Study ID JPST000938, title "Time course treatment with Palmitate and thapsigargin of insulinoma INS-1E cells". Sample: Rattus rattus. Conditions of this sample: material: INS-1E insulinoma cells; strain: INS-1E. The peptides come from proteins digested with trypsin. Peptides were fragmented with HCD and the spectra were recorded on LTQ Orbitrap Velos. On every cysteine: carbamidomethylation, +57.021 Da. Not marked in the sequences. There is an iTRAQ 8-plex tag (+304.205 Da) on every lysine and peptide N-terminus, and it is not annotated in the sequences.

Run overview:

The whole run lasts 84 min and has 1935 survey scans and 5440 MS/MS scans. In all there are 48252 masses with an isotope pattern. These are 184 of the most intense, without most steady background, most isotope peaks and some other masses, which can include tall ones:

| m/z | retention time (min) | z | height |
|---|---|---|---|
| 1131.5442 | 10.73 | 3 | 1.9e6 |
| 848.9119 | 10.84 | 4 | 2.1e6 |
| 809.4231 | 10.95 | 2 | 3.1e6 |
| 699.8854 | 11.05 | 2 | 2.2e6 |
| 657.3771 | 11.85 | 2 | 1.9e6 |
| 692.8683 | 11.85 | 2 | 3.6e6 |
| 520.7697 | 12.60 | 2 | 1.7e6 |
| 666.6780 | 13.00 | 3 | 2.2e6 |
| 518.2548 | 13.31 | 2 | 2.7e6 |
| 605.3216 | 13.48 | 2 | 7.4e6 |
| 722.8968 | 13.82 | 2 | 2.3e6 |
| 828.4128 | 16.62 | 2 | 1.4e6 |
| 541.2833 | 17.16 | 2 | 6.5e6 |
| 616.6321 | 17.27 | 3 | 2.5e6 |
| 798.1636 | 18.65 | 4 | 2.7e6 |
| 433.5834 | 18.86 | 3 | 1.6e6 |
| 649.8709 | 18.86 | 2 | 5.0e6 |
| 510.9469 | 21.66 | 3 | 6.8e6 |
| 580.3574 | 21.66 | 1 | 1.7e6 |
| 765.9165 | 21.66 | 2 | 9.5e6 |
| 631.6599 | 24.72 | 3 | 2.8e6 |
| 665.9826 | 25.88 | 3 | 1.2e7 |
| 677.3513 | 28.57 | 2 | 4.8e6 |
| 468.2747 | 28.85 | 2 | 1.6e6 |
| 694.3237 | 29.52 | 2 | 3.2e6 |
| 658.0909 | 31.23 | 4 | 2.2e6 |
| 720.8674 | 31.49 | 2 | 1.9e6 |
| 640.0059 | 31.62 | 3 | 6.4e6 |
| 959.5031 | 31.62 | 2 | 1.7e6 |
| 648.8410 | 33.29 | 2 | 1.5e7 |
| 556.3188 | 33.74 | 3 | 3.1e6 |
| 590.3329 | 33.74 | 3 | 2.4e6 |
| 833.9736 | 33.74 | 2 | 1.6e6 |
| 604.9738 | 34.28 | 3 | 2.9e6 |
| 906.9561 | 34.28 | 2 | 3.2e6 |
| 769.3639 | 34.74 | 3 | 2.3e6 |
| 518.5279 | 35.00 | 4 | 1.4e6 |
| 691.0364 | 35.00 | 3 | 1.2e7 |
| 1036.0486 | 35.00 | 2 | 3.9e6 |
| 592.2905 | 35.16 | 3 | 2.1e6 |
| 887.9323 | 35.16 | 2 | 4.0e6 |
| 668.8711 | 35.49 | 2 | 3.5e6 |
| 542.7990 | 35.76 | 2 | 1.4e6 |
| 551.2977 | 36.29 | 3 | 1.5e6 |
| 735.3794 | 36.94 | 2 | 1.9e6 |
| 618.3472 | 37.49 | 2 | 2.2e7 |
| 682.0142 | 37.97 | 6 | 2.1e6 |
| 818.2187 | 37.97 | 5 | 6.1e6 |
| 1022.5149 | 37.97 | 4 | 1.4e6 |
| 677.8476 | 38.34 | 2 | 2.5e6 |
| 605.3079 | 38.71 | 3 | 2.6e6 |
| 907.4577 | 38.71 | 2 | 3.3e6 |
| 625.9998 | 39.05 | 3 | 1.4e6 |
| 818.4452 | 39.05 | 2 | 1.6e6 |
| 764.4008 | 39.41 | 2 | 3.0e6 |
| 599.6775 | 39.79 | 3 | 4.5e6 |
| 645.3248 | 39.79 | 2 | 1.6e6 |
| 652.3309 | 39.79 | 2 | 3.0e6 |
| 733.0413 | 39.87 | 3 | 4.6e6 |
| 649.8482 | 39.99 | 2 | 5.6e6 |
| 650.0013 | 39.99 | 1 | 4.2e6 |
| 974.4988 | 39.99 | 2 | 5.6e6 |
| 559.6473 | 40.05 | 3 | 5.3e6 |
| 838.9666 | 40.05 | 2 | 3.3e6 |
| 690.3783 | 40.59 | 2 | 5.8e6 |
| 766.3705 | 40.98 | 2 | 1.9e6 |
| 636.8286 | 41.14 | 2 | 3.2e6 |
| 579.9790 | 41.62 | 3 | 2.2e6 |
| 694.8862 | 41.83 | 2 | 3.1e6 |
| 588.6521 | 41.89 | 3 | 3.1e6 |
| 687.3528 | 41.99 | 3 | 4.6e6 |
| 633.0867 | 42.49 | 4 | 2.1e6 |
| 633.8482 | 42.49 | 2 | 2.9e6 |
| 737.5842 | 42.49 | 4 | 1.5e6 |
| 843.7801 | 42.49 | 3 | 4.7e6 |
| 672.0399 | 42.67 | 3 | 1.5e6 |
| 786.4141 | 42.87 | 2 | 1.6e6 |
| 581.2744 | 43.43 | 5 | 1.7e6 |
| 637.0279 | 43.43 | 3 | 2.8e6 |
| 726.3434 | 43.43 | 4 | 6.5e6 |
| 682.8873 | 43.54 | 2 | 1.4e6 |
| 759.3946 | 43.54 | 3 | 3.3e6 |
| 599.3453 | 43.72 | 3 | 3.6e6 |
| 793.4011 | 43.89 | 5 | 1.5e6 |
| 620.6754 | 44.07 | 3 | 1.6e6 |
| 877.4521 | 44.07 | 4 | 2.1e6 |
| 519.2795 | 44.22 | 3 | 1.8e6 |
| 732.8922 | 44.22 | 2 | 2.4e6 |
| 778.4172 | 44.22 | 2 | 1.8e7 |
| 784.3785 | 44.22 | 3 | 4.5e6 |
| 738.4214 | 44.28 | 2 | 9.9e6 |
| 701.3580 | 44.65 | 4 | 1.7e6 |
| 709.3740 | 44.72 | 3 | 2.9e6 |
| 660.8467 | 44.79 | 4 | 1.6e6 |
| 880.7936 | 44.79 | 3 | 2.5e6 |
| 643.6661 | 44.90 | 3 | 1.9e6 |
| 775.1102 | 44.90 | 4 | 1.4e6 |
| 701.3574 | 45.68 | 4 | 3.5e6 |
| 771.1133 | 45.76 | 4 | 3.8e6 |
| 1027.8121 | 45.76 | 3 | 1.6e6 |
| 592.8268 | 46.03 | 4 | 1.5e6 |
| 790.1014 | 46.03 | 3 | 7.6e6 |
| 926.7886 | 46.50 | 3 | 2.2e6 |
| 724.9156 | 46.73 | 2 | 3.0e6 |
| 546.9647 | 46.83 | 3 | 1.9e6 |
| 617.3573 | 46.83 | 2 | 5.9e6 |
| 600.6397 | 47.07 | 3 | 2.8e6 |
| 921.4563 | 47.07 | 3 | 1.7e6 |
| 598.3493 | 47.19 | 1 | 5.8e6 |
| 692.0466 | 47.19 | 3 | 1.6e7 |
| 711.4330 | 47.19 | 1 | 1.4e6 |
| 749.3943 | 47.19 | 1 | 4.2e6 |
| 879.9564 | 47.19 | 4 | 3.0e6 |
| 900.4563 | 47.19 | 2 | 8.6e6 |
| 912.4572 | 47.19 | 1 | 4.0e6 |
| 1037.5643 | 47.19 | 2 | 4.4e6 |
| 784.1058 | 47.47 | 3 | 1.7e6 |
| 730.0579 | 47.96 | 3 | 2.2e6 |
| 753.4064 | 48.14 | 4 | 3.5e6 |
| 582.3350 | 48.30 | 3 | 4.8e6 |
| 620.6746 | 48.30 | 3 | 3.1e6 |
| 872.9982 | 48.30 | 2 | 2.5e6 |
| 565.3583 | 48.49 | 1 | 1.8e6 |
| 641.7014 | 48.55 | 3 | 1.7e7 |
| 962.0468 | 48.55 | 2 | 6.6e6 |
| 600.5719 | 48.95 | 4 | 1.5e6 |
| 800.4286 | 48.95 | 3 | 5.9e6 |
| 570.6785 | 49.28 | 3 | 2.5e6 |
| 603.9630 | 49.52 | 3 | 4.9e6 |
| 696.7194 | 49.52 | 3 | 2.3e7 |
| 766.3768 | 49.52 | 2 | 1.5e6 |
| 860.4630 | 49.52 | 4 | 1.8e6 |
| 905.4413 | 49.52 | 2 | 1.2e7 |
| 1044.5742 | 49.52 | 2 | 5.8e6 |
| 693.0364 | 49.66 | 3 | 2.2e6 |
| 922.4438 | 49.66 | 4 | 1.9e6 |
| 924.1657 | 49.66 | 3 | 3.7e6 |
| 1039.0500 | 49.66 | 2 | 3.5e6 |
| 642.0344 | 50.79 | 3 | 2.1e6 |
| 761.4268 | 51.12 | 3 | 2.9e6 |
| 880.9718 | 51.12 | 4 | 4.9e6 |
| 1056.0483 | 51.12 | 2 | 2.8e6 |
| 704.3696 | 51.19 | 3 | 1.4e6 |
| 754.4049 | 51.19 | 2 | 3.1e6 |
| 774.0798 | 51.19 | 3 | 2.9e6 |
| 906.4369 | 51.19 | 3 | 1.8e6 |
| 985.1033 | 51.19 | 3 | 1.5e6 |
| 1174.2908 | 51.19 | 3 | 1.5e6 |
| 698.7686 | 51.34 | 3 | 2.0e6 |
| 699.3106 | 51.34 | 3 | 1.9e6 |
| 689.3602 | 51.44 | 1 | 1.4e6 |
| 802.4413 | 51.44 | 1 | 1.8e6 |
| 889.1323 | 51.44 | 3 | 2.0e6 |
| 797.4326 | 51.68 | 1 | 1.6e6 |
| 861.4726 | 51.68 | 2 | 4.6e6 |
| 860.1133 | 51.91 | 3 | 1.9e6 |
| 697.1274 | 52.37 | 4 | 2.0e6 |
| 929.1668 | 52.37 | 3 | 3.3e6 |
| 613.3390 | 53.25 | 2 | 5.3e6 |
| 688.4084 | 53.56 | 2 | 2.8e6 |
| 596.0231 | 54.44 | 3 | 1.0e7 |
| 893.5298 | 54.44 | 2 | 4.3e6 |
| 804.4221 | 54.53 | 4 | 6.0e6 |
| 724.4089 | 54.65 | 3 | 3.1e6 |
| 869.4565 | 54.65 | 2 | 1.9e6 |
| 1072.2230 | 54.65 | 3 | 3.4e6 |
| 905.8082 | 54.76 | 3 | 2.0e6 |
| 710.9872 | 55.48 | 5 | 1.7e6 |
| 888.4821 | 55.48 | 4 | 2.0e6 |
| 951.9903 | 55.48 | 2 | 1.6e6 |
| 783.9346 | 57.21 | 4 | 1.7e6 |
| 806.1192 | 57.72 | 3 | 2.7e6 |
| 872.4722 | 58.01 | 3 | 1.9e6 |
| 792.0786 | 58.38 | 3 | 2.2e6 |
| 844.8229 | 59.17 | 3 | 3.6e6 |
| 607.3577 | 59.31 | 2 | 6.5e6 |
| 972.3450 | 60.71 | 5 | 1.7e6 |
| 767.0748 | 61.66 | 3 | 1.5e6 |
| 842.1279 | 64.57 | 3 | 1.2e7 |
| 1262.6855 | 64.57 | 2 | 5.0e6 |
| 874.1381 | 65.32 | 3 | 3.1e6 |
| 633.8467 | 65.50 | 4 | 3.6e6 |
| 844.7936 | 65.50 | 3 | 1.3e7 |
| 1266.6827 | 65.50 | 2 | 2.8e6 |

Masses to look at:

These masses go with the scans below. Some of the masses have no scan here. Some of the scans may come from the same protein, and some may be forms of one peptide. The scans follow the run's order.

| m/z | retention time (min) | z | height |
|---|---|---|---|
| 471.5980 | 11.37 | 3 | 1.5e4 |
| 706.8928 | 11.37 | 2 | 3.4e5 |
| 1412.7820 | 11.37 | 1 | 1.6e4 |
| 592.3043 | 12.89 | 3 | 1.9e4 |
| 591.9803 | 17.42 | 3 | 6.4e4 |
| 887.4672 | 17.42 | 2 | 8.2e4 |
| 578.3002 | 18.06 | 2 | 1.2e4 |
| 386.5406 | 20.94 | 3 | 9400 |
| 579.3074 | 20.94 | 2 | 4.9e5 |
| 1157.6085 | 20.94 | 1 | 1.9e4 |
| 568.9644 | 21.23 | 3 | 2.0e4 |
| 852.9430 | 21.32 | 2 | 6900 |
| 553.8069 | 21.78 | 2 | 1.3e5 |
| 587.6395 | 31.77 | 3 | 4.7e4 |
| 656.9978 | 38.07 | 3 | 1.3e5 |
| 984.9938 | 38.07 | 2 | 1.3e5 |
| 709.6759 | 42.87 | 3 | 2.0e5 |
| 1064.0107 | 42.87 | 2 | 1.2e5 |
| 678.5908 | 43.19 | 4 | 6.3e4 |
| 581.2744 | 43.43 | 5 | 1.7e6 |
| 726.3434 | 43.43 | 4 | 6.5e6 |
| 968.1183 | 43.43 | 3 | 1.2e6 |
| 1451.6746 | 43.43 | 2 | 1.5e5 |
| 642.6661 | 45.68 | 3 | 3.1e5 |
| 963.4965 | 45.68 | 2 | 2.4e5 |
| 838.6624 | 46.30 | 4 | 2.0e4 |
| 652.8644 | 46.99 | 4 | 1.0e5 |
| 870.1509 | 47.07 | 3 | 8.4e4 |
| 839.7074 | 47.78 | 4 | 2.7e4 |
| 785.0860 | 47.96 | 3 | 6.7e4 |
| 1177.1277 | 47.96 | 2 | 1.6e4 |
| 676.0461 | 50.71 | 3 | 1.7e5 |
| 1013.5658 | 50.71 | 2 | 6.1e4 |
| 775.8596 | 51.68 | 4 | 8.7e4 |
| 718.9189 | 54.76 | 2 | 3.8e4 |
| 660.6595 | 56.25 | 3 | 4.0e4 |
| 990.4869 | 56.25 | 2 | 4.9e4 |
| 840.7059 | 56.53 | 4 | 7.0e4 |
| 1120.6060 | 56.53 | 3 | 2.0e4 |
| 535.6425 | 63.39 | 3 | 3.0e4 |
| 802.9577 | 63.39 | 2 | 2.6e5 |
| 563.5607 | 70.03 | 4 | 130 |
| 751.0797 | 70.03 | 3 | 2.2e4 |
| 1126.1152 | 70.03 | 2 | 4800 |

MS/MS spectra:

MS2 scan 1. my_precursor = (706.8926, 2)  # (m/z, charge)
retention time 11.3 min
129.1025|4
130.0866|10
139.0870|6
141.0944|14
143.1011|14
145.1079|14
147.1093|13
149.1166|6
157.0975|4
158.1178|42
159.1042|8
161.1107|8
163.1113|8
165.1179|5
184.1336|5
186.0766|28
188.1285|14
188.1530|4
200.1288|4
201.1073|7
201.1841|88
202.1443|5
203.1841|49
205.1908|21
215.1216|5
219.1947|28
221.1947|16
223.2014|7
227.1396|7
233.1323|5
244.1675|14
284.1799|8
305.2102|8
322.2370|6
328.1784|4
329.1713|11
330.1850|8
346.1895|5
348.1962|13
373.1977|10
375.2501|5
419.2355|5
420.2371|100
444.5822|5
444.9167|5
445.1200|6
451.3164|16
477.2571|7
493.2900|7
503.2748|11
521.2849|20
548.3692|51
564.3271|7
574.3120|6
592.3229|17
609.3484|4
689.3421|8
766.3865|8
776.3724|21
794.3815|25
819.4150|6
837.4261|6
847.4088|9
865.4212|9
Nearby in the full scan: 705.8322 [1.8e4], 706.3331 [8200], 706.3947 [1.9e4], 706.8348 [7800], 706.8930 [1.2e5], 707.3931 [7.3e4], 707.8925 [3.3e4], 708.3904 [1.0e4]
First choice: DTADSAPK - confident
Fragment ions: tag ion 305.21; b1 420.24; y1 451.32; a2 493.29; b2-H2O 503.27; b2 521.28; y2 548.37; a3 564.33; b3-H2O 574.31; b3 592.32; b4-H2O 689.34; a5 766.39; b5-H2O 776.37; b5 794.38; a6 837.43; b6-H2O 847.41; b6 865.42

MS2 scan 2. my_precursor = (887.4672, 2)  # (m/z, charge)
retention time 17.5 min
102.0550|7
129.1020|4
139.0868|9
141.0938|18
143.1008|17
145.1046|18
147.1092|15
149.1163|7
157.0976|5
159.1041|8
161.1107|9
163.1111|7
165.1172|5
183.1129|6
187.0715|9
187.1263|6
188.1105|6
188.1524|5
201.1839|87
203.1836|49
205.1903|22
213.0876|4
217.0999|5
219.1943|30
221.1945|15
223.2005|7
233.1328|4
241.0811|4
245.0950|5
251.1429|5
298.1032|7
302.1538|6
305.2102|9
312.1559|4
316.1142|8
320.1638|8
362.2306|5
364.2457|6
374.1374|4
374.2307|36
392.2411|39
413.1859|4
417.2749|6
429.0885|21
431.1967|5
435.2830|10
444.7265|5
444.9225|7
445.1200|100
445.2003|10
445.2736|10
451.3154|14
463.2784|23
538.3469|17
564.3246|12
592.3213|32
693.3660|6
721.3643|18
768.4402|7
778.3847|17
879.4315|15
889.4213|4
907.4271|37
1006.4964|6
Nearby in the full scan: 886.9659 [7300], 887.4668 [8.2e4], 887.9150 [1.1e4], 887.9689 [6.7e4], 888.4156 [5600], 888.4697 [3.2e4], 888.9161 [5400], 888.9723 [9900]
First choice: SAEEGEVTESK - confident
Fragment ions: imm(E) 102.06; EEG-H2O internal 298.10; tag ion 305.21; EEG internal 316.11; a1 364.25; b1 392.24; a2 435.28; b2-H2O 445.27; y1 451.32; b2 463.28; y2 538.35; a3 564.32; b3 592.32; a4 693.37; b4 721.36; y4 768.44; b5 778.38; a6 879.43; b6-H2O 889.42; b6 907.43; b7 1006.50

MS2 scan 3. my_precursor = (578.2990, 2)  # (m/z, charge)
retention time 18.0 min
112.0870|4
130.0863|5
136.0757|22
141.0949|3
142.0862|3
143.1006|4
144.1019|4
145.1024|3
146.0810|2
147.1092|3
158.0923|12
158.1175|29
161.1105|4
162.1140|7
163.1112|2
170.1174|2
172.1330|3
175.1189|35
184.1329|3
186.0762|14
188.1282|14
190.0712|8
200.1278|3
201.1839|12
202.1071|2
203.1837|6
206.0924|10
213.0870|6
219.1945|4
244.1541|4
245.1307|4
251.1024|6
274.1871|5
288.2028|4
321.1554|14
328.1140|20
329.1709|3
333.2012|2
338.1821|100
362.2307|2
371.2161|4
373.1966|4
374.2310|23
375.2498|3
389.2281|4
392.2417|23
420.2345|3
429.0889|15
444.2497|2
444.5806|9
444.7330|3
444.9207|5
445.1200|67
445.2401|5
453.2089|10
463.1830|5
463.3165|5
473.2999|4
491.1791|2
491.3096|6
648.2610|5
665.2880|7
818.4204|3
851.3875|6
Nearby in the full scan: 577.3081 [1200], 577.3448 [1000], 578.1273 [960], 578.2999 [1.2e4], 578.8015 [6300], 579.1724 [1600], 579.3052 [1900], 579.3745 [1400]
First choice: SVPDDYR - confident
Fragment ions: imm(R-NH3) 112.09; imm(Y) 136.08; y1-NH3 158.09; y1 175.12; PD internal 213.09; y2-NH3 321.16; PDD internal 328.11; y2 338.18; b1 392.24; y3 453.21; a2 463.32; b2-H2O 473.30; PDDY internal 491.18; b2 491.31; y5-NH3 648.26; y5 665.29; b5 818.42

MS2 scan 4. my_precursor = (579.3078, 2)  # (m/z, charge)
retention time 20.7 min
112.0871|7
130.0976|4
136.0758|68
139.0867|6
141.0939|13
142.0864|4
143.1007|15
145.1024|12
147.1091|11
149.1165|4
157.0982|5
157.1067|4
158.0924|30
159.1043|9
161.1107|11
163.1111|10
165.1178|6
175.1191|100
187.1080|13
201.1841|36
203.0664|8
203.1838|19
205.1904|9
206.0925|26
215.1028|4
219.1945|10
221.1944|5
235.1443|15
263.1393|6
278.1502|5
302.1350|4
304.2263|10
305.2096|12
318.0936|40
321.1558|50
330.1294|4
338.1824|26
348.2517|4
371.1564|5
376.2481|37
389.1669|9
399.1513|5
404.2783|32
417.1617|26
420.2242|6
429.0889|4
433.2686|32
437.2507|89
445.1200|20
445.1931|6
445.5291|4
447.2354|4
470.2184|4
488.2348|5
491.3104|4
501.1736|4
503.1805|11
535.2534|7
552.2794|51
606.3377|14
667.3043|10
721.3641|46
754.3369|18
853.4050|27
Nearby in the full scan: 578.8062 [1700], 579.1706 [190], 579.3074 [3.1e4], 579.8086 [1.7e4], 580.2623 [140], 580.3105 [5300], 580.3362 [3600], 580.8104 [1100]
First choice: VSDDVYR - confident
Fragment ions: imm(R-NH3) 112.09; imm(Y) 136.08; y1-H2O 157.11; y1-NH3 158.09; y1 175.12; DV-CO internal 187.11; SD internal 203.07; DV internal 215.10; VY-CO internal 235.14; VY internal 263.14; tag ion 305.21; SDD internal 318.09; y2-NH3 321.16; DDV internal 330.13; y2 338.18; b1 404.28; SDDV internal 417.16; y3-NH3 420.22; y3 437.25; b2 491.31; y4-NH3 535.25; y4 552.28; b3 606.34; y5 667.30; b4 721.36; y6 754.34

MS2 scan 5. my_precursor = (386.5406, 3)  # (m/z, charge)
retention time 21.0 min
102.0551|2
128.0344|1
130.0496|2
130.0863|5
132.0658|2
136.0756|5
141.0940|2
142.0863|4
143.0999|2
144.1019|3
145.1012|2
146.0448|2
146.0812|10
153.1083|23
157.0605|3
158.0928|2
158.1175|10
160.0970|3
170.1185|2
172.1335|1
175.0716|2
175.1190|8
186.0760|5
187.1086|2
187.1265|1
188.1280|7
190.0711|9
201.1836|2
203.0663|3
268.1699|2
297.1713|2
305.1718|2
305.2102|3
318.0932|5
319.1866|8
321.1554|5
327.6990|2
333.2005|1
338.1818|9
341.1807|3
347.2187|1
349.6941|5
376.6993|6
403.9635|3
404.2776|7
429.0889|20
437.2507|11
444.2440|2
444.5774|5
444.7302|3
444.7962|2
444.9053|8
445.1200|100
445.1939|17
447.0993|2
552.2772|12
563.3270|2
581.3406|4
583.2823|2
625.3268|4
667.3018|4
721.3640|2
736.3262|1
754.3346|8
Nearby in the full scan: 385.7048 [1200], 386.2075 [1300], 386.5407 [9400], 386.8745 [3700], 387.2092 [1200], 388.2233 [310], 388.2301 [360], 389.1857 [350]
Same neutral mass as scan 4, at another charge and at about the same time. Shared peaks include that scan's b1, b4, y1, y2, y3, y4, y5 and y6.
First choice: VSDDVYR - confident
Fragment ions: imm(Y) 136.08; y1-NH3 158.09; y1 175.12; tag ion 305.21; y2-NH3 321.16; y2 338.18; b1 404.28; y3 437.25; y4 552.28; y5 667.30; b4 721.36; y6-H2O 736.33; y6 754.33

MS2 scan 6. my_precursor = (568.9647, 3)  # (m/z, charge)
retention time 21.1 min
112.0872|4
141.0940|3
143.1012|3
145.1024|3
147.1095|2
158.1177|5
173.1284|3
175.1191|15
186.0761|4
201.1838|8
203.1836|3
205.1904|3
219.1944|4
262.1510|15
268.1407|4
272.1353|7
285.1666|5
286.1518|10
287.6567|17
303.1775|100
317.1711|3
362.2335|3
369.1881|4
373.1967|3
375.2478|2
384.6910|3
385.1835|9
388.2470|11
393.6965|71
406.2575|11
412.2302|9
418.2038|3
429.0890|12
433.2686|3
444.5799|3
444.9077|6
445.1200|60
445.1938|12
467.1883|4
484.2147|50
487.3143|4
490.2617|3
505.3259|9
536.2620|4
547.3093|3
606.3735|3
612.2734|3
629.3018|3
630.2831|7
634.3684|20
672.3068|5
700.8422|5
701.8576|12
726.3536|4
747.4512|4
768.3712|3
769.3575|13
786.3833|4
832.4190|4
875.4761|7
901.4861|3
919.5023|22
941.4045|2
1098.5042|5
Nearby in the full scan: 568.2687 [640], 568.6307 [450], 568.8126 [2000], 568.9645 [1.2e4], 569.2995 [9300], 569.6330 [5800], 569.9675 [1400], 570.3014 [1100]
First choice: TVELGDPDRDQR - confident
Fragment ions: imm(R-NH3) 112.09; y1 175.12; DR internal 272.14; y2-H2O 285.17; y2-NH3 286.15; y4++ 287.66; y2 303.18; PDR internal 369.19; y6-H2O++ 384.69; y6-NH3++ 385.18; y6++ 393.70; b1 406.26; y3 418.20; DPDR internal 484.21; b2-H2O 487.31; b2 505.33; y9++ 536.26; a3 606.37; PDRDQ internal 612.27; b3 634.37; y5-NH3 672.31; b10++ 701.86; b4 747.45; y6-H2O 768.37; y6-NH3 769.36; y6 786.38; b6-H2O 901.49; b6 919.50; y8-NH3 941.40

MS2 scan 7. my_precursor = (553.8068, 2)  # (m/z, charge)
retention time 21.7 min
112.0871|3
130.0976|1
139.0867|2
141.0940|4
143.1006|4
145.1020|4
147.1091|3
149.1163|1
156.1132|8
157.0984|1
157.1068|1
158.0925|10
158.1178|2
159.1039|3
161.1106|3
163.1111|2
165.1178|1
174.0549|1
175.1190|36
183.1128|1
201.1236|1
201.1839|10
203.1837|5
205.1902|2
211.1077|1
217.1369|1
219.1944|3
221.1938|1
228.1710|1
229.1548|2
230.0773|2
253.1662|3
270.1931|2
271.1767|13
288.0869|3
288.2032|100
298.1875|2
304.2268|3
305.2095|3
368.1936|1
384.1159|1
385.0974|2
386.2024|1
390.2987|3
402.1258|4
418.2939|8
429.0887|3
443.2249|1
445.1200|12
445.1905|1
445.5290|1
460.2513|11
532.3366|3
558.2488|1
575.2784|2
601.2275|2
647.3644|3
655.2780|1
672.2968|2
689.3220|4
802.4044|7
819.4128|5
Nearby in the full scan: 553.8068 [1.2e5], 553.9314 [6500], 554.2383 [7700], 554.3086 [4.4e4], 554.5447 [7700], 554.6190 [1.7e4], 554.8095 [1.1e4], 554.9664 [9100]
First choice: INDGDLR - confident
Fragment ions: imm(R-NH3) 112.09; y1-H2O 157.11; y1-NH3 158.09; y1 175.12; ND internal 230.08; y2-H2O 270.19; y2-NH3 271.18; DGD internal 288.09; y2 288.20; tag ion 305.21; y3-NH3 386.20; a1 390.30; NDGD internal 402.13; b1 418.29; y4-NH3 443.22; y4 460.25; b2 532.34; y5-NH3 558.25; y5 575.28; b3 647.36; y6-NH3 672.30; y6 689.32; b5 819.41

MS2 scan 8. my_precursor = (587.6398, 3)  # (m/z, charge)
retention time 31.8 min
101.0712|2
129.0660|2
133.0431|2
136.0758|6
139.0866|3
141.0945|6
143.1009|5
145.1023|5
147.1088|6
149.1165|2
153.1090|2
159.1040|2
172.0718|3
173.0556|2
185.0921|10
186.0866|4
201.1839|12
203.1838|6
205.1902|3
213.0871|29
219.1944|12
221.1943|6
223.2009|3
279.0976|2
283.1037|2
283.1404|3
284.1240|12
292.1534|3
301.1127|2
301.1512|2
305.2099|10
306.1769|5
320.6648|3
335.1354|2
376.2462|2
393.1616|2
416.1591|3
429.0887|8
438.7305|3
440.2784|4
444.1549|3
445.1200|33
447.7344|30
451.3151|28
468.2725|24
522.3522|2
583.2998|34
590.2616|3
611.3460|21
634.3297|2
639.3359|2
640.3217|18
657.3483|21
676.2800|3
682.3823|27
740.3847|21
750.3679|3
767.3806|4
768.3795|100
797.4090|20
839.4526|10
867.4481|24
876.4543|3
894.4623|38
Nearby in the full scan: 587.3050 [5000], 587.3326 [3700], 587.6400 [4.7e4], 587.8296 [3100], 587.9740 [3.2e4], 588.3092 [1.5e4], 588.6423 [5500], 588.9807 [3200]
First choice: YDGQVPDACK - confident
Fragment ions: imm(Q) 101.07; imm(C(cam)) 133.04; imm(Y) 136.08; DG internal 173.06; PD-CO internal 185.09; GQ internal 186.09; PD internal 213.09; PDA internal 284.12; DGQ internal 301.11; tag ion 305.21; y2++ 306.18; y5-H2O++ 438.73; a1 440.28; PDAC internal 444.15; y5++ 447.73; y1 451.32; b1 468.27; b2 583.30; y2 611.35; b3 640.32; y3 682.38; a4 740.38; b4-H2O 750.37; b4 768.38; y4 797.41; a5 839.45; b5 867.45; y5-H2O 876.45; y5 894.46

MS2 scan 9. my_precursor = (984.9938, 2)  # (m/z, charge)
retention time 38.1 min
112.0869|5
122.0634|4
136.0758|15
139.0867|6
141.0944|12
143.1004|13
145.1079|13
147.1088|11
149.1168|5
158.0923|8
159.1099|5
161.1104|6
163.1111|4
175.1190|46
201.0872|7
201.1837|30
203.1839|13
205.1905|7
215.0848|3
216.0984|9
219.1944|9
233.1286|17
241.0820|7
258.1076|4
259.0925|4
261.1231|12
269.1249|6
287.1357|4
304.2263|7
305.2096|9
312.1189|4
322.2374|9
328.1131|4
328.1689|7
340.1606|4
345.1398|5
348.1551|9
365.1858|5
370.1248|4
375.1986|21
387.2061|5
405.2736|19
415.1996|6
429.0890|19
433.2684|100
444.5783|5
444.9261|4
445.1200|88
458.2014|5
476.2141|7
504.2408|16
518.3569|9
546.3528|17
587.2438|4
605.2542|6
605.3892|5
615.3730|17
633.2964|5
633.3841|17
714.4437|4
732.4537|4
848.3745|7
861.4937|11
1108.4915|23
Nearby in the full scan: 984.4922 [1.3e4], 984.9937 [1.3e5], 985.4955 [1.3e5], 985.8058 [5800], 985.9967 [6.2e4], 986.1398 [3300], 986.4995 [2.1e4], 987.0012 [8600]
First choice: QLSVEPYSQEEAER - confident
Fragment ions: imm(R-NH3) 112.09; imm(Y) 136.08; y1-NH3 158.09; y1 175.12; EA internal 201.09; SQ internal 216.10; PY-CO internal 233.13; EE-H2O internal 241.08; QE internal 258.11; EE internal 259.09; PY internal 261.12; y2-NH3 287.14; tag ion 305.21; SQE internal 345.14; PYS internal 348.16; y3 375.20; a1 405.27; b1 433.27; PYSQ internal 476.21; y4 504.24; a2 518.36; b2 546.35; PYSQE internal 605.25; a3 605.39; b3-H2O 615.37; b3 633.38; b4-H2O 714.44; b4 732.45; y7 848.37; b5 861.49; y9 1108.49

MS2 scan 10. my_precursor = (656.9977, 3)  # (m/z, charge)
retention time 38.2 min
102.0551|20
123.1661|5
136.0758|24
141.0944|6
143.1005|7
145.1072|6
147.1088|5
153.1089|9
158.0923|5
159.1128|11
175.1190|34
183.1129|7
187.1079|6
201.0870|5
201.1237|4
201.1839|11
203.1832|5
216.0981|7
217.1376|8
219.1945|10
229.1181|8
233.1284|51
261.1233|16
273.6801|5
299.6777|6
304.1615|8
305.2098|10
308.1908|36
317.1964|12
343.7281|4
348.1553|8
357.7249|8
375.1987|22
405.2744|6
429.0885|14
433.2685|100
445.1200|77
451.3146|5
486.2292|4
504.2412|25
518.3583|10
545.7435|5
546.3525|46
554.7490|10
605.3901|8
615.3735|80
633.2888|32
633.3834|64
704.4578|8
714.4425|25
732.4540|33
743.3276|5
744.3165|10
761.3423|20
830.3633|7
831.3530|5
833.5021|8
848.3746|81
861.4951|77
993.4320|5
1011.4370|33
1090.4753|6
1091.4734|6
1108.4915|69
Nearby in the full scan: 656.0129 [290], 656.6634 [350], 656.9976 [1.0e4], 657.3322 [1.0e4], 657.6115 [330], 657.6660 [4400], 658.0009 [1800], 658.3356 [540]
The same neutral mass as scan 9, at another charge and at about the same time. Shared peaks include scan 9's b3, b4, b5, y1, y3, y4, y7 and y9.
First choice: QLSVEPYSQEEAER - confident
Fragment ions: imm(E) 102.06; imm(Y) 136.08; y1-NH3 158.09; SV-CO internal 159.11; y1 175.12; LS-H2O internal 183.11; SV internal 187.11; EA internal 201.09; LS internal 201.12; SQ internal 216.10; VE internal 229.12; PY-CO internal 233.13; PY internal 261.12; y2 304.16; tag ion 305.21; PYS internal 348.16; y3 375.20; a1 405.27; b1 433.27; y4-H2O 486.23; y4 504.24; a2 518.36; y9-H2O++ 545.74; b2 546.35; y9++ 554.75; a3 605.39; b3-H2O 615.37; y5 633.29; b3 633.38; a4 704.46; b4-H2O 714.44; b4 732.45; y6-H2O 743.33; y6-NH3 744.32; y6 761.34; y7-H2O 830.36; y7-NH3 831.35; a5 833.50; y7 848.37; b5 861.50; y8-H2O 993.43; y8 1011.44; y9-H2O 1090.48; y9-NH3 1091.47; y9 1108.49

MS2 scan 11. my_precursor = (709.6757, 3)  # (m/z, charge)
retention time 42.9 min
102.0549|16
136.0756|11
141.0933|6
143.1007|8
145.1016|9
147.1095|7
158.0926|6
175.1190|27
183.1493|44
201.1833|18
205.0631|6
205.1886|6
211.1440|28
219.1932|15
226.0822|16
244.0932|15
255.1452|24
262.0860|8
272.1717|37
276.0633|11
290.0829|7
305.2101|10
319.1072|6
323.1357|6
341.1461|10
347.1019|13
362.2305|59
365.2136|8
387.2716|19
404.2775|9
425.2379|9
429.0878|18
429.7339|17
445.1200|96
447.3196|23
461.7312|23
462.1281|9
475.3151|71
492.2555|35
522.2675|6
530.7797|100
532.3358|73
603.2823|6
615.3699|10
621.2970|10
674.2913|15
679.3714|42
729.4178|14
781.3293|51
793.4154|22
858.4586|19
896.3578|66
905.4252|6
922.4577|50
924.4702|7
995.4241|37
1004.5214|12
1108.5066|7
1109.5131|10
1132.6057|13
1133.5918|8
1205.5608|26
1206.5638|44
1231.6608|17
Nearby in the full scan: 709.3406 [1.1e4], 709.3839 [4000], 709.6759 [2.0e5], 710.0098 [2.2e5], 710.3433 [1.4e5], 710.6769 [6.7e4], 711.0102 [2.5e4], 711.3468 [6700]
First choice: GIGM[Oxidation]NEPLVDCEGYPR - confident
Fragment ions: imm(E) 102.05; imm(Y) 136.08; y1-NH3 158.09; y1 175.12; PL-CO internal 183.15; GM[Oxidation] internal 205.06; PL internal 211.14; NE-H2O internal 226.08; NE internal 244.09; y2-NH3 255.15; M[Oxidation]N internal 262.09; y2 272.17; DC internal 276.06; CE internal 290.08; tag ion 305.21; GM[Oxidation]N internal 319.11; NEP-H2O internal 323.14; NEP internal 341.15; CEG internal 347.10; b1 362.23; PLVD internal 425.24; a2 447.32; DCEG internal 462.13; b2 475.32; y4 492.26; b3 532.34; y10++ 603.28; b4-CH4SO 615.37; y5 621.30; b4 679.37; b5-CH4SO 729.42; y6 781.33; b5 793.42; b6-CH4SO 858.46; y7 896.36; b6-NH3 905.43; b6 922.46; y8 995.42; y9 1108.51; b8 1132.61; b8 M+1 1133.59; y10 1205.56; b9 1231.66

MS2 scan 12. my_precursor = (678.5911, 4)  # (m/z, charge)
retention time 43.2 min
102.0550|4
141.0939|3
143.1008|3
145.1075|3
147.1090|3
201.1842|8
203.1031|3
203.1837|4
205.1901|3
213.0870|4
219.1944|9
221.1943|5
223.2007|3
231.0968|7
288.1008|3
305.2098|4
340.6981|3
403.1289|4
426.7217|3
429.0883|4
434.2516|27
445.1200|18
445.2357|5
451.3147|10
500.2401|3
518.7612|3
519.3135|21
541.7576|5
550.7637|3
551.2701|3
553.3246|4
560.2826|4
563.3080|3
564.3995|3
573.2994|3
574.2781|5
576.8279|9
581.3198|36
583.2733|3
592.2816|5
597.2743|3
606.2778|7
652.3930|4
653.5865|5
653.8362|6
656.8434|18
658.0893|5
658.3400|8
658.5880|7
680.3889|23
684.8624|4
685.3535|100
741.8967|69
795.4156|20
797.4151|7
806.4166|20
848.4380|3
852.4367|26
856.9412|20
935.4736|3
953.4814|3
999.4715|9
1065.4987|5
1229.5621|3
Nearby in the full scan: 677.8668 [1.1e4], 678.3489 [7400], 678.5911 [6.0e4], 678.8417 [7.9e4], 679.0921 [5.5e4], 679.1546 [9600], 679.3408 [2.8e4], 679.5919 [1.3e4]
First choice: EFVDGM[Oxidation]TELGCDSTERLK - confident
Fragment ions: imm(E) 102.06; TE-CO internal 203.10; TE-H2O internal 213.09; TE internal 231.10; tag ion 305.21; b1 434.25; y1 451.31; y6++ 519.31; a2 553.32; b2-H2O 563.31; y2 564.40; y7++ 576.83; b2 581.32; a3 652.39; y8++ 656.84; b3 680.39; y9++ 685.35; y10++ 741.90; b4 795.42; y11-H2O++ 797.42; y11++ 806.42; b5 852.44; y12++ 856.94; b6-CH4SO 935.47; b6 999.47; b8 1229.56

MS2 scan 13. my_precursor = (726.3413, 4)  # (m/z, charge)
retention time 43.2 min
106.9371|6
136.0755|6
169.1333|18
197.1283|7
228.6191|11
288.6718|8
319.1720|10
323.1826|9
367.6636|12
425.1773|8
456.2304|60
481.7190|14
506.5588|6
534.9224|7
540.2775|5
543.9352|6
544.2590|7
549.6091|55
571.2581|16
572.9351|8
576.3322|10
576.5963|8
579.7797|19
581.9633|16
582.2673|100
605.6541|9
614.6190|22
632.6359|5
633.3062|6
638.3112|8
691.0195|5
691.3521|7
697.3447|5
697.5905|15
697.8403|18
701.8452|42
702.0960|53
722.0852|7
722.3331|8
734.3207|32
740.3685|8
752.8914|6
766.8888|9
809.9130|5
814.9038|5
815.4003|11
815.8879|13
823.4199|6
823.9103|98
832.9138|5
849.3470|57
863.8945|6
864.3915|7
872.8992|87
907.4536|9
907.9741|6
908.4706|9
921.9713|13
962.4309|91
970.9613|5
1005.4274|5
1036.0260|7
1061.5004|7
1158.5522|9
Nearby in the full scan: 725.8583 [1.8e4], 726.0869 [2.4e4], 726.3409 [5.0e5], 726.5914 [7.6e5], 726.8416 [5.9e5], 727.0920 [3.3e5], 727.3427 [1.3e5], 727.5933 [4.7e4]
First choice: RDS[Phospho]FDDRGPSLNPVLDYDHGSR - probable
Fragment ions: imm(Y) 136.08; PV-CO internal 169.13; PV internal 197.13; y4++ 228.62; b2++ 288.67; y3 319.17; b3-H3PO4++ 323.18; y6++ 367.66; y7++ 425.18; y4 456.23; y8++ 481.72; b10+++ 506.56; b11+++ 544.26; y5 571.26; y10++ 579.78; b12+++ 582.27; b13+++ 614.62; y17+++ 633.31; parent-H3PO4++++ 701.85; parent-H3PO4++++ M+1 702.10; parent-NH3++++ 722.09; parent-NH3++++ M+1 722.33; y6 734.32; b11-H3PO4++ 766.89; b12-H3PO4++ 823.91; y7 849.35; b12-H2O++ 863.89; b12-NH3++ 864.39; b12++ 872.90; b5-H3PO4 907.45; b5-H3PO4 M+1 908.47; b14-H3PO4++ 921.97; y8 962.43; b14++ 970.96; b5 1005.43; b16-H3PO4++ 1036.03; y9 1061.50; y10 1158.55

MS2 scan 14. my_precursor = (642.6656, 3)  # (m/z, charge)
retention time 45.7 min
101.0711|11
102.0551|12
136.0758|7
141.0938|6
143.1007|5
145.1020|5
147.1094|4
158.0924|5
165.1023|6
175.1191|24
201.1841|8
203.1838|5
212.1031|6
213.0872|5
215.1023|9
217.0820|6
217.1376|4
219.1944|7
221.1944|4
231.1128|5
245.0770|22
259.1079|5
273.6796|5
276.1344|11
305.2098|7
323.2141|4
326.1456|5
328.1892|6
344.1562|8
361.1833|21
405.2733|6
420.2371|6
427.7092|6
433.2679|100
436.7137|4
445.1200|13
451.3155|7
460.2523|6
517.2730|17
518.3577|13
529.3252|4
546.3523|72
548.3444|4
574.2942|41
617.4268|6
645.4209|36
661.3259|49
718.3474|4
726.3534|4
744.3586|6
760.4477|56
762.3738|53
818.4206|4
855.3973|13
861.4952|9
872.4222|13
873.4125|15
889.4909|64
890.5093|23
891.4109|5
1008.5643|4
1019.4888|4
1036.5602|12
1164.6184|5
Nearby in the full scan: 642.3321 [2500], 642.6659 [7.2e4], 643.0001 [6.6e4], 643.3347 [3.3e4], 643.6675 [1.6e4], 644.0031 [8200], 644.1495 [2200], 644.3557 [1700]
First choice: QLVDEFQTSGGVGER - confident
Fragment ions: imm(Q) 101.07; imm(E) 102.06; y1-NH3 158.09; y1 175.12; VD internal 215.10; DE-CO internal 217.08; DE internal 245.08; FQ internal 276.13; tag ion 305.21; LVD internal 328.19; y3-NH3 344.16; y3 361.18; a1 405.27; b1 433.27; y9-H2O++ 436.71; y4 460.25; y5 517.27; a2 518.36; b2-NH3 529.33; b2 546.35; y6 574.29; a3 617.43; b3 645.42; y7 661.33; y8-H2O 744.36; b4 760.45; y8 762.37; a5 861.50; y9-H2O 872.42; y9-NH3 873.41; b5 889.49; b5 M+1 890.51; a6 1008.56; y10-H2O 1019.49; b6 1036.56; b7 1164.62

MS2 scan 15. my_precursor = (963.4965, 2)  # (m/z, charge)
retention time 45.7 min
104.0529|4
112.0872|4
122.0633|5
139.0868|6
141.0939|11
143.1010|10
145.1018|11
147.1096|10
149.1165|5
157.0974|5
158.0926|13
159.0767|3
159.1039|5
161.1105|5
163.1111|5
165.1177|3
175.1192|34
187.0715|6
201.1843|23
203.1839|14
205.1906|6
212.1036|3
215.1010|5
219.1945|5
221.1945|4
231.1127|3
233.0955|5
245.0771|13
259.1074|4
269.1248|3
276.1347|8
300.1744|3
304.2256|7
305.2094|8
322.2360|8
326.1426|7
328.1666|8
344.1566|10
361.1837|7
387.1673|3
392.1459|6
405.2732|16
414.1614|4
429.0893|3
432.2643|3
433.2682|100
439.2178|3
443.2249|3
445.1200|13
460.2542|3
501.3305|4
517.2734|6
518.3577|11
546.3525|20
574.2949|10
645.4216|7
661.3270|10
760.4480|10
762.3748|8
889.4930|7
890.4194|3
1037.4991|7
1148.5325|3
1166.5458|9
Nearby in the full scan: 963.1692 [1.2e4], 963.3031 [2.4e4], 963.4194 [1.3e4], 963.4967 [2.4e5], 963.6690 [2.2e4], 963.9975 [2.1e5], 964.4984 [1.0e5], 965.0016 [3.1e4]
The same neutral mass as scan 14, at another charge and at about the same time. Shared peaks include scan 14's b5, y1, y3, y4, y5, y6, y7 and y8.
First choice: QLVDEFQTSGGVGER - confident
Fragment ions: imm(R-NH3) 112.09; GV internal 157.10; y1-NH3 158.09; GE-CO internal 159.08; y1 175.12; GE internal 187.07; VD internal 215.10; DE internal 245.08; FQ internal 276.13; tag ion 305.21; y3-NH3 344.16; y3 361.18; DEF internal 392.15; a1 405.27; b1 433.27; y4-NH3 443.22; y4 460.25; y5 517.27; a2 518.36; b2 546.35; y6 574.29; b3 645.42; y7 661.33; b4 760.45; y8 762.37; b5 889.49; y10 1037.50; y11-H2O 1148.53; y11 1166.55

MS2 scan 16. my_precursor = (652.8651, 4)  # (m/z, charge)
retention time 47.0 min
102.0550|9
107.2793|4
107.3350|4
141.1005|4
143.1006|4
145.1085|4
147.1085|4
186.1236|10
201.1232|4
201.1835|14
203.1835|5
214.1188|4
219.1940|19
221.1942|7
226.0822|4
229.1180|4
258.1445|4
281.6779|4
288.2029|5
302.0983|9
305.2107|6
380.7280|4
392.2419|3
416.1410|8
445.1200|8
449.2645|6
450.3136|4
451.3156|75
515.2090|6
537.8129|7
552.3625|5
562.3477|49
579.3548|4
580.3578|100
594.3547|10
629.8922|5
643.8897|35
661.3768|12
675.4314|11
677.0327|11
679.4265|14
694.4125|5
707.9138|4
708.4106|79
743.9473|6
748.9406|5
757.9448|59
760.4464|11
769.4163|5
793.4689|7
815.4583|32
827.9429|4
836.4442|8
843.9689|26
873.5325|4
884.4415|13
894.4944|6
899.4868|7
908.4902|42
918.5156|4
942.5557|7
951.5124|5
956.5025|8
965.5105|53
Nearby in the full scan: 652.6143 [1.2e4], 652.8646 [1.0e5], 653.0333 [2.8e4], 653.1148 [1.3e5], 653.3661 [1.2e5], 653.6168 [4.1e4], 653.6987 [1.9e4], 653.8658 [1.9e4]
First choice: SGLLAGDRLVEVN[Deamidated]GENVEK - confident
Fragment ions: imm(E) 102.06; NV-CO internal 186.12; VE-CO internal 201.12; NV internal 214.12; VE internal 229.12; y2-H2O++ 281.68; N[Deamidated]GE internal 302.10; tag ion 305.21; b1 392.24; N[Deamidated]GEN internal 416.14; b2 449.26; y1 451.32; b8++ 537.81; b3 562.35; y2 580.36; b9++ 594.35; b10++ 643.89; b4 675.43; y3 679.43; b11++ 708.41; b12-H2O++ 748.94; b12++ 757.94; y4 793.47; b13++ 815.46; b14++ 843.97; b15-H2O++ 899.49; b15++ 908.49; b7 918.52; b16-H2O++ 956.50; b16++ 965.51

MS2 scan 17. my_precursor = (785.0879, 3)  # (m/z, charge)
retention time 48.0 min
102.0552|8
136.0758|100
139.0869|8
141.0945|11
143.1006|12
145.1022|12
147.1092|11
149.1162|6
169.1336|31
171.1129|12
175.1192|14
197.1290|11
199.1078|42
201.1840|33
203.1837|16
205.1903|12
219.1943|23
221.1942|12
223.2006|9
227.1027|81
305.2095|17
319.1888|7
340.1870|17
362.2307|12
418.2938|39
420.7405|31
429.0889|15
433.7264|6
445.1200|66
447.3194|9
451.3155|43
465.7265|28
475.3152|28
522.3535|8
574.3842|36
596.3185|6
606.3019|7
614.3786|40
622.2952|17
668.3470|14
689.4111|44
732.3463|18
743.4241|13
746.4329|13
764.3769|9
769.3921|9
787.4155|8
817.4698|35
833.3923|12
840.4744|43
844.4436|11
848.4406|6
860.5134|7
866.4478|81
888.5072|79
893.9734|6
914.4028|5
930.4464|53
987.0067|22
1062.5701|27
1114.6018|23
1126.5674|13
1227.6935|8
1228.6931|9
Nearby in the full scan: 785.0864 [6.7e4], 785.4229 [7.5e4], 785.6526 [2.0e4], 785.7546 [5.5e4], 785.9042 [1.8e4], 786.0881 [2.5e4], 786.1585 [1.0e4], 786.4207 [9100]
First choice: GIVN[Deamidated]GAAPELPVPTGGPM[Oxidation]AGAR - probable; GIVN[Deamidated]GAAPELPVPTGGP[Oxidation]MAGAR - unlikely
Positional isomers that this scan does not fully resolve.
Fragment ions (first sequence): imm(E) 102.06; y1 175.12; tag ion 305.21; PEL internal 340.19; b1 362.23; y10-CH4SO++ 433.73; a2 447.32; y10++ 465.73; b2 475.32; b3 574.38; y8-CH4SO 668.35; b4 689.41; y8 732.35; b5 746.43; y9-CH4SO 769.39; b6 817.47; y9 833.39; a7 860.51; y10-CH4SO 866.45; b7 888.51; y10 930.45; y12-CH4SO 1062.57; b9 1114.60; y12 1126.57; b10 1227.69; b10 M+1 1228.69

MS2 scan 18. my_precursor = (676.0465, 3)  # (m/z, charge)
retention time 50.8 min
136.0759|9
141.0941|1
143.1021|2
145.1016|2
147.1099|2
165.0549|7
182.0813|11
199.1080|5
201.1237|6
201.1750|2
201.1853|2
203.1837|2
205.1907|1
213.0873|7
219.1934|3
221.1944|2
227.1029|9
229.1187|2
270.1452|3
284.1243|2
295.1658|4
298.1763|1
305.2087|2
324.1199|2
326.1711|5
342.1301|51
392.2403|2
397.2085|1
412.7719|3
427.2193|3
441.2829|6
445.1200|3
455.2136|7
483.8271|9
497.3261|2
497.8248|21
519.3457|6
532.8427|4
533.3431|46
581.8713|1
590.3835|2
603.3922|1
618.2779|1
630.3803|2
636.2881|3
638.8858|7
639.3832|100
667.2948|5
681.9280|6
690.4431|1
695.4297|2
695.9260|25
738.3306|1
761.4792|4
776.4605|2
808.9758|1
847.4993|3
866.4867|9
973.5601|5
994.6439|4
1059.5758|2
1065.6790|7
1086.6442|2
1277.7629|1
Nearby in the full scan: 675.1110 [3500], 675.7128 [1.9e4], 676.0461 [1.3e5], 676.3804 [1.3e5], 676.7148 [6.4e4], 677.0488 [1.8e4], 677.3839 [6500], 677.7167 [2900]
First choice: SKGLAPDLPEDLY - confident
Fragment ions: imm(Y) 136.08; y1 182.08; PE-CO internal 199.11; DL-CO internal 201.12; PD internal 213.09; PE internal 227.10; DL internal 229.12; APD internal 284.12; y2 295.17; tag ion 305.21; PED-H2O internal 324.12; PDL internal 326.17; PED internal 342.13; b1 392.24; LAPD internal 397.21; b2++ 412.77; b3++ 441.28; DLPE internal 455.21; b4++ 497.82; b5++ 533.34; b6++ 581.87; y5-H2O 618.28; b7-H2O++ 630.38; y5 636.29; b7++ 639.38; PDLPED internal 667.29; b8++ 695.93; b10++ 808.98; b11++ 866.49; b4 994.64; b5 1065.68; b7 1277.76

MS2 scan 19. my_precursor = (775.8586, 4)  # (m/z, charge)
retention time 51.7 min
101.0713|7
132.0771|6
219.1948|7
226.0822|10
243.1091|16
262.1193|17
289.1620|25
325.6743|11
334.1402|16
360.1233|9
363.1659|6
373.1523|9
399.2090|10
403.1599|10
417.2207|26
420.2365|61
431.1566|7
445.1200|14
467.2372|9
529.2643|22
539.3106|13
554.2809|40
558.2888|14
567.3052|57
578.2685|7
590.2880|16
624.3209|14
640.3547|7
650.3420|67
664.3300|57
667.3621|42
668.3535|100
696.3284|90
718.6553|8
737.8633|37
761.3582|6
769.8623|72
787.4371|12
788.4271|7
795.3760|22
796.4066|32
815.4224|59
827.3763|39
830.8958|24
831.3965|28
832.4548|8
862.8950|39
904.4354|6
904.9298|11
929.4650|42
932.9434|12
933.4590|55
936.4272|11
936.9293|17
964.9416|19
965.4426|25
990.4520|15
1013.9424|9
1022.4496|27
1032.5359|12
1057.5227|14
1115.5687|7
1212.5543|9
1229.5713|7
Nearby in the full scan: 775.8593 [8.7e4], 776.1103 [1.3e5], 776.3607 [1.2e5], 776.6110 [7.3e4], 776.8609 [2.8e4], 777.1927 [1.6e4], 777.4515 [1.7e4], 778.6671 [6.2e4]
First choice: DFTFNQDGFADFPDM[Oxidation]VHELHQGGR - confident
Fragment ions: imm(Q) 101.07; NQ internal 243.11; FN internal 262.12; y3 289.16; y6-NH3++ 325.67; FAD internal 334.14; PDM[Oxidation] internal 360.12; TFN internal 363.17; y4-H2O 399.21; y4 417.22; b1 420.24; y8++ 467.24; a2 539.31; y5 554.28; y10-CH4SO++ 558.29; b2 567.31; y10++ 590.29; a3 640.35; b3-H2O 650.34; y12-CH4SO++ 664.33; y6 667.36; b3 668.35; y12++ 696.33; y13-CH4SO++ 737.86; y13-NH3++ 761.36; y13++ 769.86; a4 787.44; a4 M+1 788.43; y14-CH4SO++ 795.38; y7 796.41; b4 815.42; y14++ 827.38; y15-CH4SO++ 830.90; y15-CH4SO++ M+1 831.40; y15++ 862.90; y16-CH4SO++ 904.44; y16-CH4SO++ M+1 904.93; b5 929.47; y17-CH4SO++ 932.94; y8 933.46; y16++ 936.43; y16++ M+1 936.93; y17++ 964.94; y17++ M+1 965.44; y18-CH4SO++ 990.45; y18-NH3++ 1013.94; y18++ 1022.45; y9 1032.54; b6 1057.52; y10-CH4SO 1115.57; b8-NH3 1212.55; b8 1229.57

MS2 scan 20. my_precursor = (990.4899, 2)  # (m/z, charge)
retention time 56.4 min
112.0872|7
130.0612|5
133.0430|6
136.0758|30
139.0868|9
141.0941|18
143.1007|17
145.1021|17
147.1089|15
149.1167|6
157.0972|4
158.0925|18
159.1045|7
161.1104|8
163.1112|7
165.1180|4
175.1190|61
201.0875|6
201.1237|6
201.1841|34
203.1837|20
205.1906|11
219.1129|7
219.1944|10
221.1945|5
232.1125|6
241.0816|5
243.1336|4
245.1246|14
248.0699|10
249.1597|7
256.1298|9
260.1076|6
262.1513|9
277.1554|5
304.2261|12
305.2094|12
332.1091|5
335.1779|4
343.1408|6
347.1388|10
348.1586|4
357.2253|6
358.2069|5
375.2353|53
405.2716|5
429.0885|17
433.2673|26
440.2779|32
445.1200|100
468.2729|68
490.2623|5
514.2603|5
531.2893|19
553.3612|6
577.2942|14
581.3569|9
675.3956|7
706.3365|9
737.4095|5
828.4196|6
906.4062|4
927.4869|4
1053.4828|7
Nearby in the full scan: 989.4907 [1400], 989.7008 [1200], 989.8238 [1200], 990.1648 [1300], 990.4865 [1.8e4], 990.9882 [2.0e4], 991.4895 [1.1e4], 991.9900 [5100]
First choice: YISCVFAEESDLSR - confident
Fragment ions: imm(R-NH3) 112.09; imm(C(cam)) 133.04; imm(Y) 136.08; y1-NH3 158.09; y1 175.12; AE internal 201.09; IS internal 201.12; FA internal 219.11; CV-CO internal 232.11; y2-NH3 245.12; SC internal 248.07; CV internal 260.11; y2 262.15; tag ion 305.21; ESD internal 332.11; SCV internal 347.14; FAE internal 348.16; y3-H2O 357.23; y3-NH3 358.21; y3 375.24; a1 440.28; b1 468.27; y4 490.26; a2 553.36; y5 577.29; b2 581.36; y6 706.34; b4 828.42; y8 906.41; b5 927.49; y9 1053.48

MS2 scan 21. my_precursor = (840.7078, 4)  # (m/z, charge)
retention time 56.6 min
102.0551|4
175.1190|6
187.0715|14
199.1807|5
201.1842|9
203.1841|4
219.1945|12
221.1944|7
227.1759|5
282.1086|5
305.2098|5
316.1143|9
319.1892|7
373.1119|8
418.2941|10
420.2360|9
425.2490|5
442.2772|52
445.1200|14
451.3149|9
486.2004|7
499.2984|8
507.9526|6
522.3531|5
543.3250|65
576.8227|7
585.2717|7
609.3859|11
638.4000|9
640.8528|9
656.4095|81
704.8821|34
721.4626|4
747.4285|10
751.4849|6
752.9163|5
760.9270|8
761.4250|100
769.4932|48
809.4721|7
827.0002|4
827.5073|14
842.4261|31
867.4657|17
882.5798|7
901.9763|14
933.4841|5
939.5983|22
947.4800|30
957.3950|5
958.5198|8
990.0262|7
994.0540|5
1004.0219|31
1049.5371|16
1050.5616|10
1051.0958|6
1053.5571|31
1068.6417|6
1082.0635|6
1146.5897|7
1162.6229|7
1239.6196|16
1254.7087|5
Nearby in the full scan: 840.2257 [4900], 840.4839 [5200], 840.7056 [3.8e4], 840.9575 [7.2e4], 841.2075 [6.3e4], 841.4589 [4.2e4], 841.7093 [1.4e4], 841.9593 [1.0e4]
First choice: DENGKQQLPDCIVGEEGLILTPLGR - confident
Fragment ions: imm(E) 102.06; y1 175.12; GE internal 187.07; LI-CO internal 199.18; LI internal 227.18; tag ion 305.21; GEE internal 316.11; PDC internal 373.11; b1 420.24; y4-NH3 425.25; y4 442.28; LPDC internal 486.20; y5 543.33; b5++ 576.82; PDCIV internal 585.27; y6-H2O 638.40; b6++ 640.85; y6 656.41; b7++ 704.88; y7-H2O 751.48; b8-NH3++ 752.92; b8++ 761.43; y7 769.49; b10++ 867.47; y8 882.58; y9 939.60; b11++ 947.48; b12++ 1004.02; b13++ 1053.56; y10 1068.64; b14++ 1082.06; b15++ 1146.59; b17++ 1239.62; y12 1254.71

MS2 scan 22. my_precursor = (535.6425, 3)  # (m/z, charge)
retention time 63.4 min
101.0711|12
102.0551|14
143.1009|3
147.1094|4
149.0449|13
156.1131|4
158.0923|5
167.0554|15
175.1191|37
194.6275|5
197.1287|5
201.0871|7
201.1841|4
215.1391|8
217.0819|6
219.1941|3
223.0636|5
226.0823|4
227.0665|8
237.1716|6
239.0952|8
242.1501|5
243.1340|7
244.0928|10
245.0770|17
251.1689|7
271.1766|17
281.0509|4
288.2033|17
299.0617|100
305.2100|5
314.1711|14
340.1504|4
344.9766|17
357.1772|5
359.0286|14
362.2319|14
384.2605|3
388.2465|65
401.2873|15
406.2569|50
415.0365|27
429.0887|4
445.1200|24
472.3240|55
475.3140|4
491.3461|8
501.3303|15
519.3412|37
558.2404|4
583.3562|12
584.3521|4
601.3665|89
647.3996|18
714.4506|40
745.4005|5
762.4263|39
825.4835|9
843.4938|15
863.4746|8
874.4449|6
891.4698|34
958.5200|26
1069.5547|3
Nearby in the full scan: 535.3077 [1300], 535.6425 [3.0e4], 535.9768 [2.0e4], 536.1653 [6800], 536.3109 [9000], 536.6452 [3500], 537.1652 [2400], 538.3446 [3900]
First choice: TLQDEIEAILR - confident
Fragment ions: imm(Q) 101.07; imm(E) 102.06; y1-NH3 158.09; y1 175.12; EA internal 201.09; EI-CO internal 215.14; DE-CO internal 217.08; DE-H2O internal 227.07; LQ internal 242.15; EI internal 243.13; QD internal 244.09; DE internal 245.08; y2-NH3 271.18; y2 288.20; tag ion 305.21; IEA internal 314.17; LQD internal 357.18; y3-NH3 384.26; y3 401.29; b1 406.26; y4 472.32; a2 491.35; b2-H2O 501.33; b2 519.34; y5-H2O 583.36; y5-H2O M+1 584.35; y5 601.37; b3 647.40; y6 714.45; b4-NH3 745.40; b4 762.43; y7-H2O 825.48; y7 843.49; a5 863.47; b5-NH3 874.44; b5 891.47; y8 958.52; y9-NH3 1069.55

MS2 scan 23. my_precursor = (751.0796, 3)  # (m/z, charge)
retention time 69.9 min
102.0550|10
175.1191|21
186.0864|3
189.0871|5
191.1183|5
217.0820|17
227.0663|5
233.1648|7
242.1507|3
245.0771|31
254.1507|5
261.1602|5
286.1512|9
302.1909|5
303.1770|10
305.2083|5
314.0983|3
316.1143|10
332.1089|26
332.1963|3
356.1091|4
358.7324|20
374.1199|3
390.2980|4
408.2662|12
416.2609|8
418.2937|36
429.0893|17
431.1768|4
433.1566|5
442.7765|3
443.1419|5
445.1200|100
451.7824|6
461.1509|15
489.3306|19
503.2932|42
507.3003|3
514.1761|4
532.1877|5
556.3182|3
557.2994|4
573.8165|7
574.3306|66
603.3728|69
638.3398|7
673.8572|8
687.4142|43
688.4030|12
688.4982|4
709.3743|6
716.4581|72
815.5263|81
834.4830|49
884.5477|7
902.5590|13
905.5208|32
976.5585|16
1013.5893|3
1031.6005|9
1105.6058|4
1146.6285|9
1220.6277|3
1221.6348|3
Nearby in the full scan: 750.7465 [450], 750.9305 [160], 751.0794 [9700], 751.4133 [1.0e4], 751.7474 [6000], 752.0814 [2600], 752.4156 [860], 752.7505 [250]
First choice: IANLVSEDEAAFLASLQR - confident
Fragment ions: imm(E) 102.06; y1 175.12; AN internal 186.09; SE-CO internal 189.09; SE internal 217.08; ED-H2O internal 227.07; FL-CO internal 233.16; LQ internal 242.15; ED internal 245.08; FL internal 261.16; y2-NH3 286.15; y2 303.18; tag ion 305.21; SED-H2O internal 314.10; DEA internal 316.11; SED internal 332.11; AFL internal 332.20; EDE-H2O internal 356.11; EDE internal 374.12; a1 390.30; y3 416.26; b1 418.29; VSED internal 431.18; SEDE internal 461.15; b2 489.33; y4 503.29; y5-H2O 556.32; y5-NH3 557.30; y5 574.33; b3 603.37; y6 687.41; b4 716.46; b5 815.53; y7 834.48; b6-H2O 884.55; b6 902.56; y8 905.52; y9 976.56; b7-H2O 1013.59; b7 1031.60; y10 1105.61; b8 1146.63; y11 1220.63; y11 M+1 1221.63

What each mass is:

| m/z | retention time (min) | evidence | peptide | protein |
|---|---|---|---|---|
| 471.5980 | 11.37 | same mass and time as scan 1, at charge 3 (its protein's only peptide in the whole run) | DTADSAPK | Pdgfrl (rests on one peptide) |
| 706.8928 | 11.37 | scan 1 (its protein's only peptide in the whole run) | DTADSAPK | Pdgfrl (rests on one peptide) |
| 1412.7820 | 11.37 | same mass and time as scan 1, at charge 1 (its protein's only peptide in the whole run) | DTADSAPK | Pdgfrl (rests on one peptide) |
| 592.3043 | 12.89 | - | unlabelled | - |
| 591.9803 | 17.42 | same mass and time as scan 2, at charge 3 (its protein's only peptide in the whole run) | SAEEGEVTESK | Tnks1bp1 (rests on one peptide) |
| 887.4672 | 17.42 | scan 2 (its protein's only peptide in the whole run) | SAEEGEVTESK | Tnks1bp1 (rests on one peptide) |
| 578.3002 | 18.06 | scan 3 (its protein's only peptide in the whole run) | SVPDDYR | Llgl1 (rests on one peptide) |
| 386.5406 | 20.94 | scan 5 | VSDDVYR | Crat |
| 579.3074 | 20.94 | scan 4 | VSDDVYR | Crat |
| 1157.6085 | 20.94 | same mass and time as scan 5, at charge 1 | VSDDVYR | Crat |
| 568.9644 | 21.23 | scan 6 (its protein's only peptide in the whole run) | TVELGDPDRDQR | Nradd (rests on one peptide) |
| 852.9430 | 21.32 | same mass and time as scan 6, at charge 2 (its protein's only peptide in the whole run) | TVELGDPDRDQR | Nradd (rests on one peptide) |
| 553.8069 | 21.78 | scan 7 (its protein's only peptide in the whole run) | INDGDLR | Pard3 (rests on one peptide) |
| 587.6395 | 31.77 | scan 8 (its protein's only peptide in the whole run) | YDGQVPDACK | Kcnab3 (rests on one peptide) |
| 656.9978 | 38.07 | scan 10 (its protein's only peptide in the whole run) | QLSVEPYSQEEAER | Zfp593 (rests on one peptide) |
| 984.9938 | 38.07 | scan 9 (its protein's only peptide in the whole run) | QLSVEPYSQEEAER | Zfp593 (rests on one peptide) |
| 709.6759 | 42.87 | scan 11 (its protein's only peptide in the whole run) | GIGM[Oxidation]NEPLVDCEGYPR | Psmd9 (rests on one peptide) |
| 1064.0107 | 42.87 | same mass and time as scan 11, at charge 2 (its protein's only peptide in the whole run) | GIGM[Oxidation]NEPLVDCEGYPR | Psmd9 (rests on one peptide) |
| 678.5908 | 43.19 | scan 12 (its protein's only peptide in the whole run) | EFVDGM[Oxidation]TELGCDSTERLK | Dcun1d2 (rests on one peptide) |
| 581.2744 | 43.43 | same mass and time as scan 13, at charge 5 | RDS[Phospho]FDDRGPSLNPVLDYDHGSR | Matr3 |
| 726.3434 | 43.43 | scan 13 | RDS[Phospho]FDDRGPSLNPVLDYDHGSR | Matr3 |
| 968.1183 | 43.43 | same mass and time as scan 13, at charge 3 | RDS[Phospho]FDDRGPSLNPVLDYDHGSR | Matr3 |
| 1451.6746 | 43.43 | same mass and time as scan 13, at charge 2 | RDS[Phospho]FDDRGPSLNPVLDYDHGSR | Matr3 |
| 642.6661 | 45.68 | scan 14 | QLVDEFQTSGGVGER | Crat |
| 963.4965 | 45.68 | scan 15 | QLVDEFQTSGGVGER | Crat |
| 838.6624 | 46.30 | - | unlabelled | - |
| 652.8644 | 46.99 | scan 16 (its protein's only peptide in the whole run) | SGLLAGDRLVEVN[Deamidated]GENVEK | Nherf1 (rests on one peptide) |
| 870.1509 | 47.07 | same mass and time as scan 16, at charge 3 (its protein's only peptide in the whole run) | SGLLAGDRLVEVN[Deamidated]GENVEK | Nherf1 (rests on one peptide) |
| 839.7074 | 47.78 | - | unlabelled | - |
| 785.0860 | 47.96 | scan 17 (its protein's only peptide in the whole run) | GIVN[Deamidated]GAAPELPVPTGGPM[Oxidation]AGAR (site uncertain) | Atp6v1b2 (rests on one peptide) |
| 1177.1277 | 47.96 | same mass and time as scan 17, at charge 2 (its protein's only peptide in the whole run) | GIVN[Deamidated]GAAPELPVPTGGPM[Oxidation]AGAR (site uncertain) | Atp6v1b2 (rests on one peptide) |
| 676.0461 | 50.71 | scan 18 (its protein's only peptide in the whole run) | SKGLAPDLPEDLY | Rps13 (rests on one peptide) |
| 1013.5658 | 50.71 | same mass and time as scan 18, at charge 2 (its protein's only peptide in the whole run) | SKGLAPDLPEDLY | Rps13 (rests on one peptide) |
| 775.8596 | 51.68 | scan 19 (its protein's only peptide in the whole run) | DFTFNQDGFADFPDM[Oxidation]VHELHQGGR | Gaa (rests on one peptide) |
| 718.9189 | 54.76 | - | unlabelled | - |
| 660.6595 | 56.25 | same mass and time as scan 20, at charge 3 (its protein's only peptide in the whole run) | YISCVFAEESDLSR | Gtf3c1 (rests on one peptide) |
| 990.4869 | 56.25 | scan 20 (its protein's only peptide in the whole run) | YISCVFAEESDLSR | Gtf3c1 (rests on one peptide) |
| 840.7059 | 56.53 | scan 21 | DENGKQQLPDCIVGEEGLILTPLGR | Smpd4 |
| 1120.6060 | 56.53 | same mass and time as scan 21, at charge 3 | DENGKQQLPDCIVGEEGLILTPLGR | Smpd4 |
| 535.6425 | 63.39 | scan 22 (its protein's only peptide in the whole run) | TLQDEIEAILR | Mtr (rests on one peptide) |
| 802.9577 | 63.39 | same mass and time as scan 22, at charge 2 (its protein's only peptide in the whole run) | TLQDEIEAILR | Mtr (rests on one peptide) |
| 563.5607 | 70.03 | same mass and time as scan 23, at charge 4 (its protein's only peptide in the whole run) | IANLVSEDEAAFLASLQR | Aars2 (rests on one peptide) |
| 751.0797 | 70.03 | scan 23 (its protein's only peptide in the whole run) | IANLVSEDEAAFLASLQR | Aars2 (rests on one peptide) |
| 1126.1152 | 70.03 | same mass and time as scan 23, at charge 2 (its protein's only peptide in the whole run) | IANLVSEDEAAFLASLQR | Aars2 (rests on one peptide) |

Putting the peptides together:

- Scans 4, 5, 14 and 15: 2 peptides of Carnitine O-acetyltransferase (Crat, Q704S8, Rattus norvegicus). These scans cover residues 68-82 and 295-301 of its 626 residues.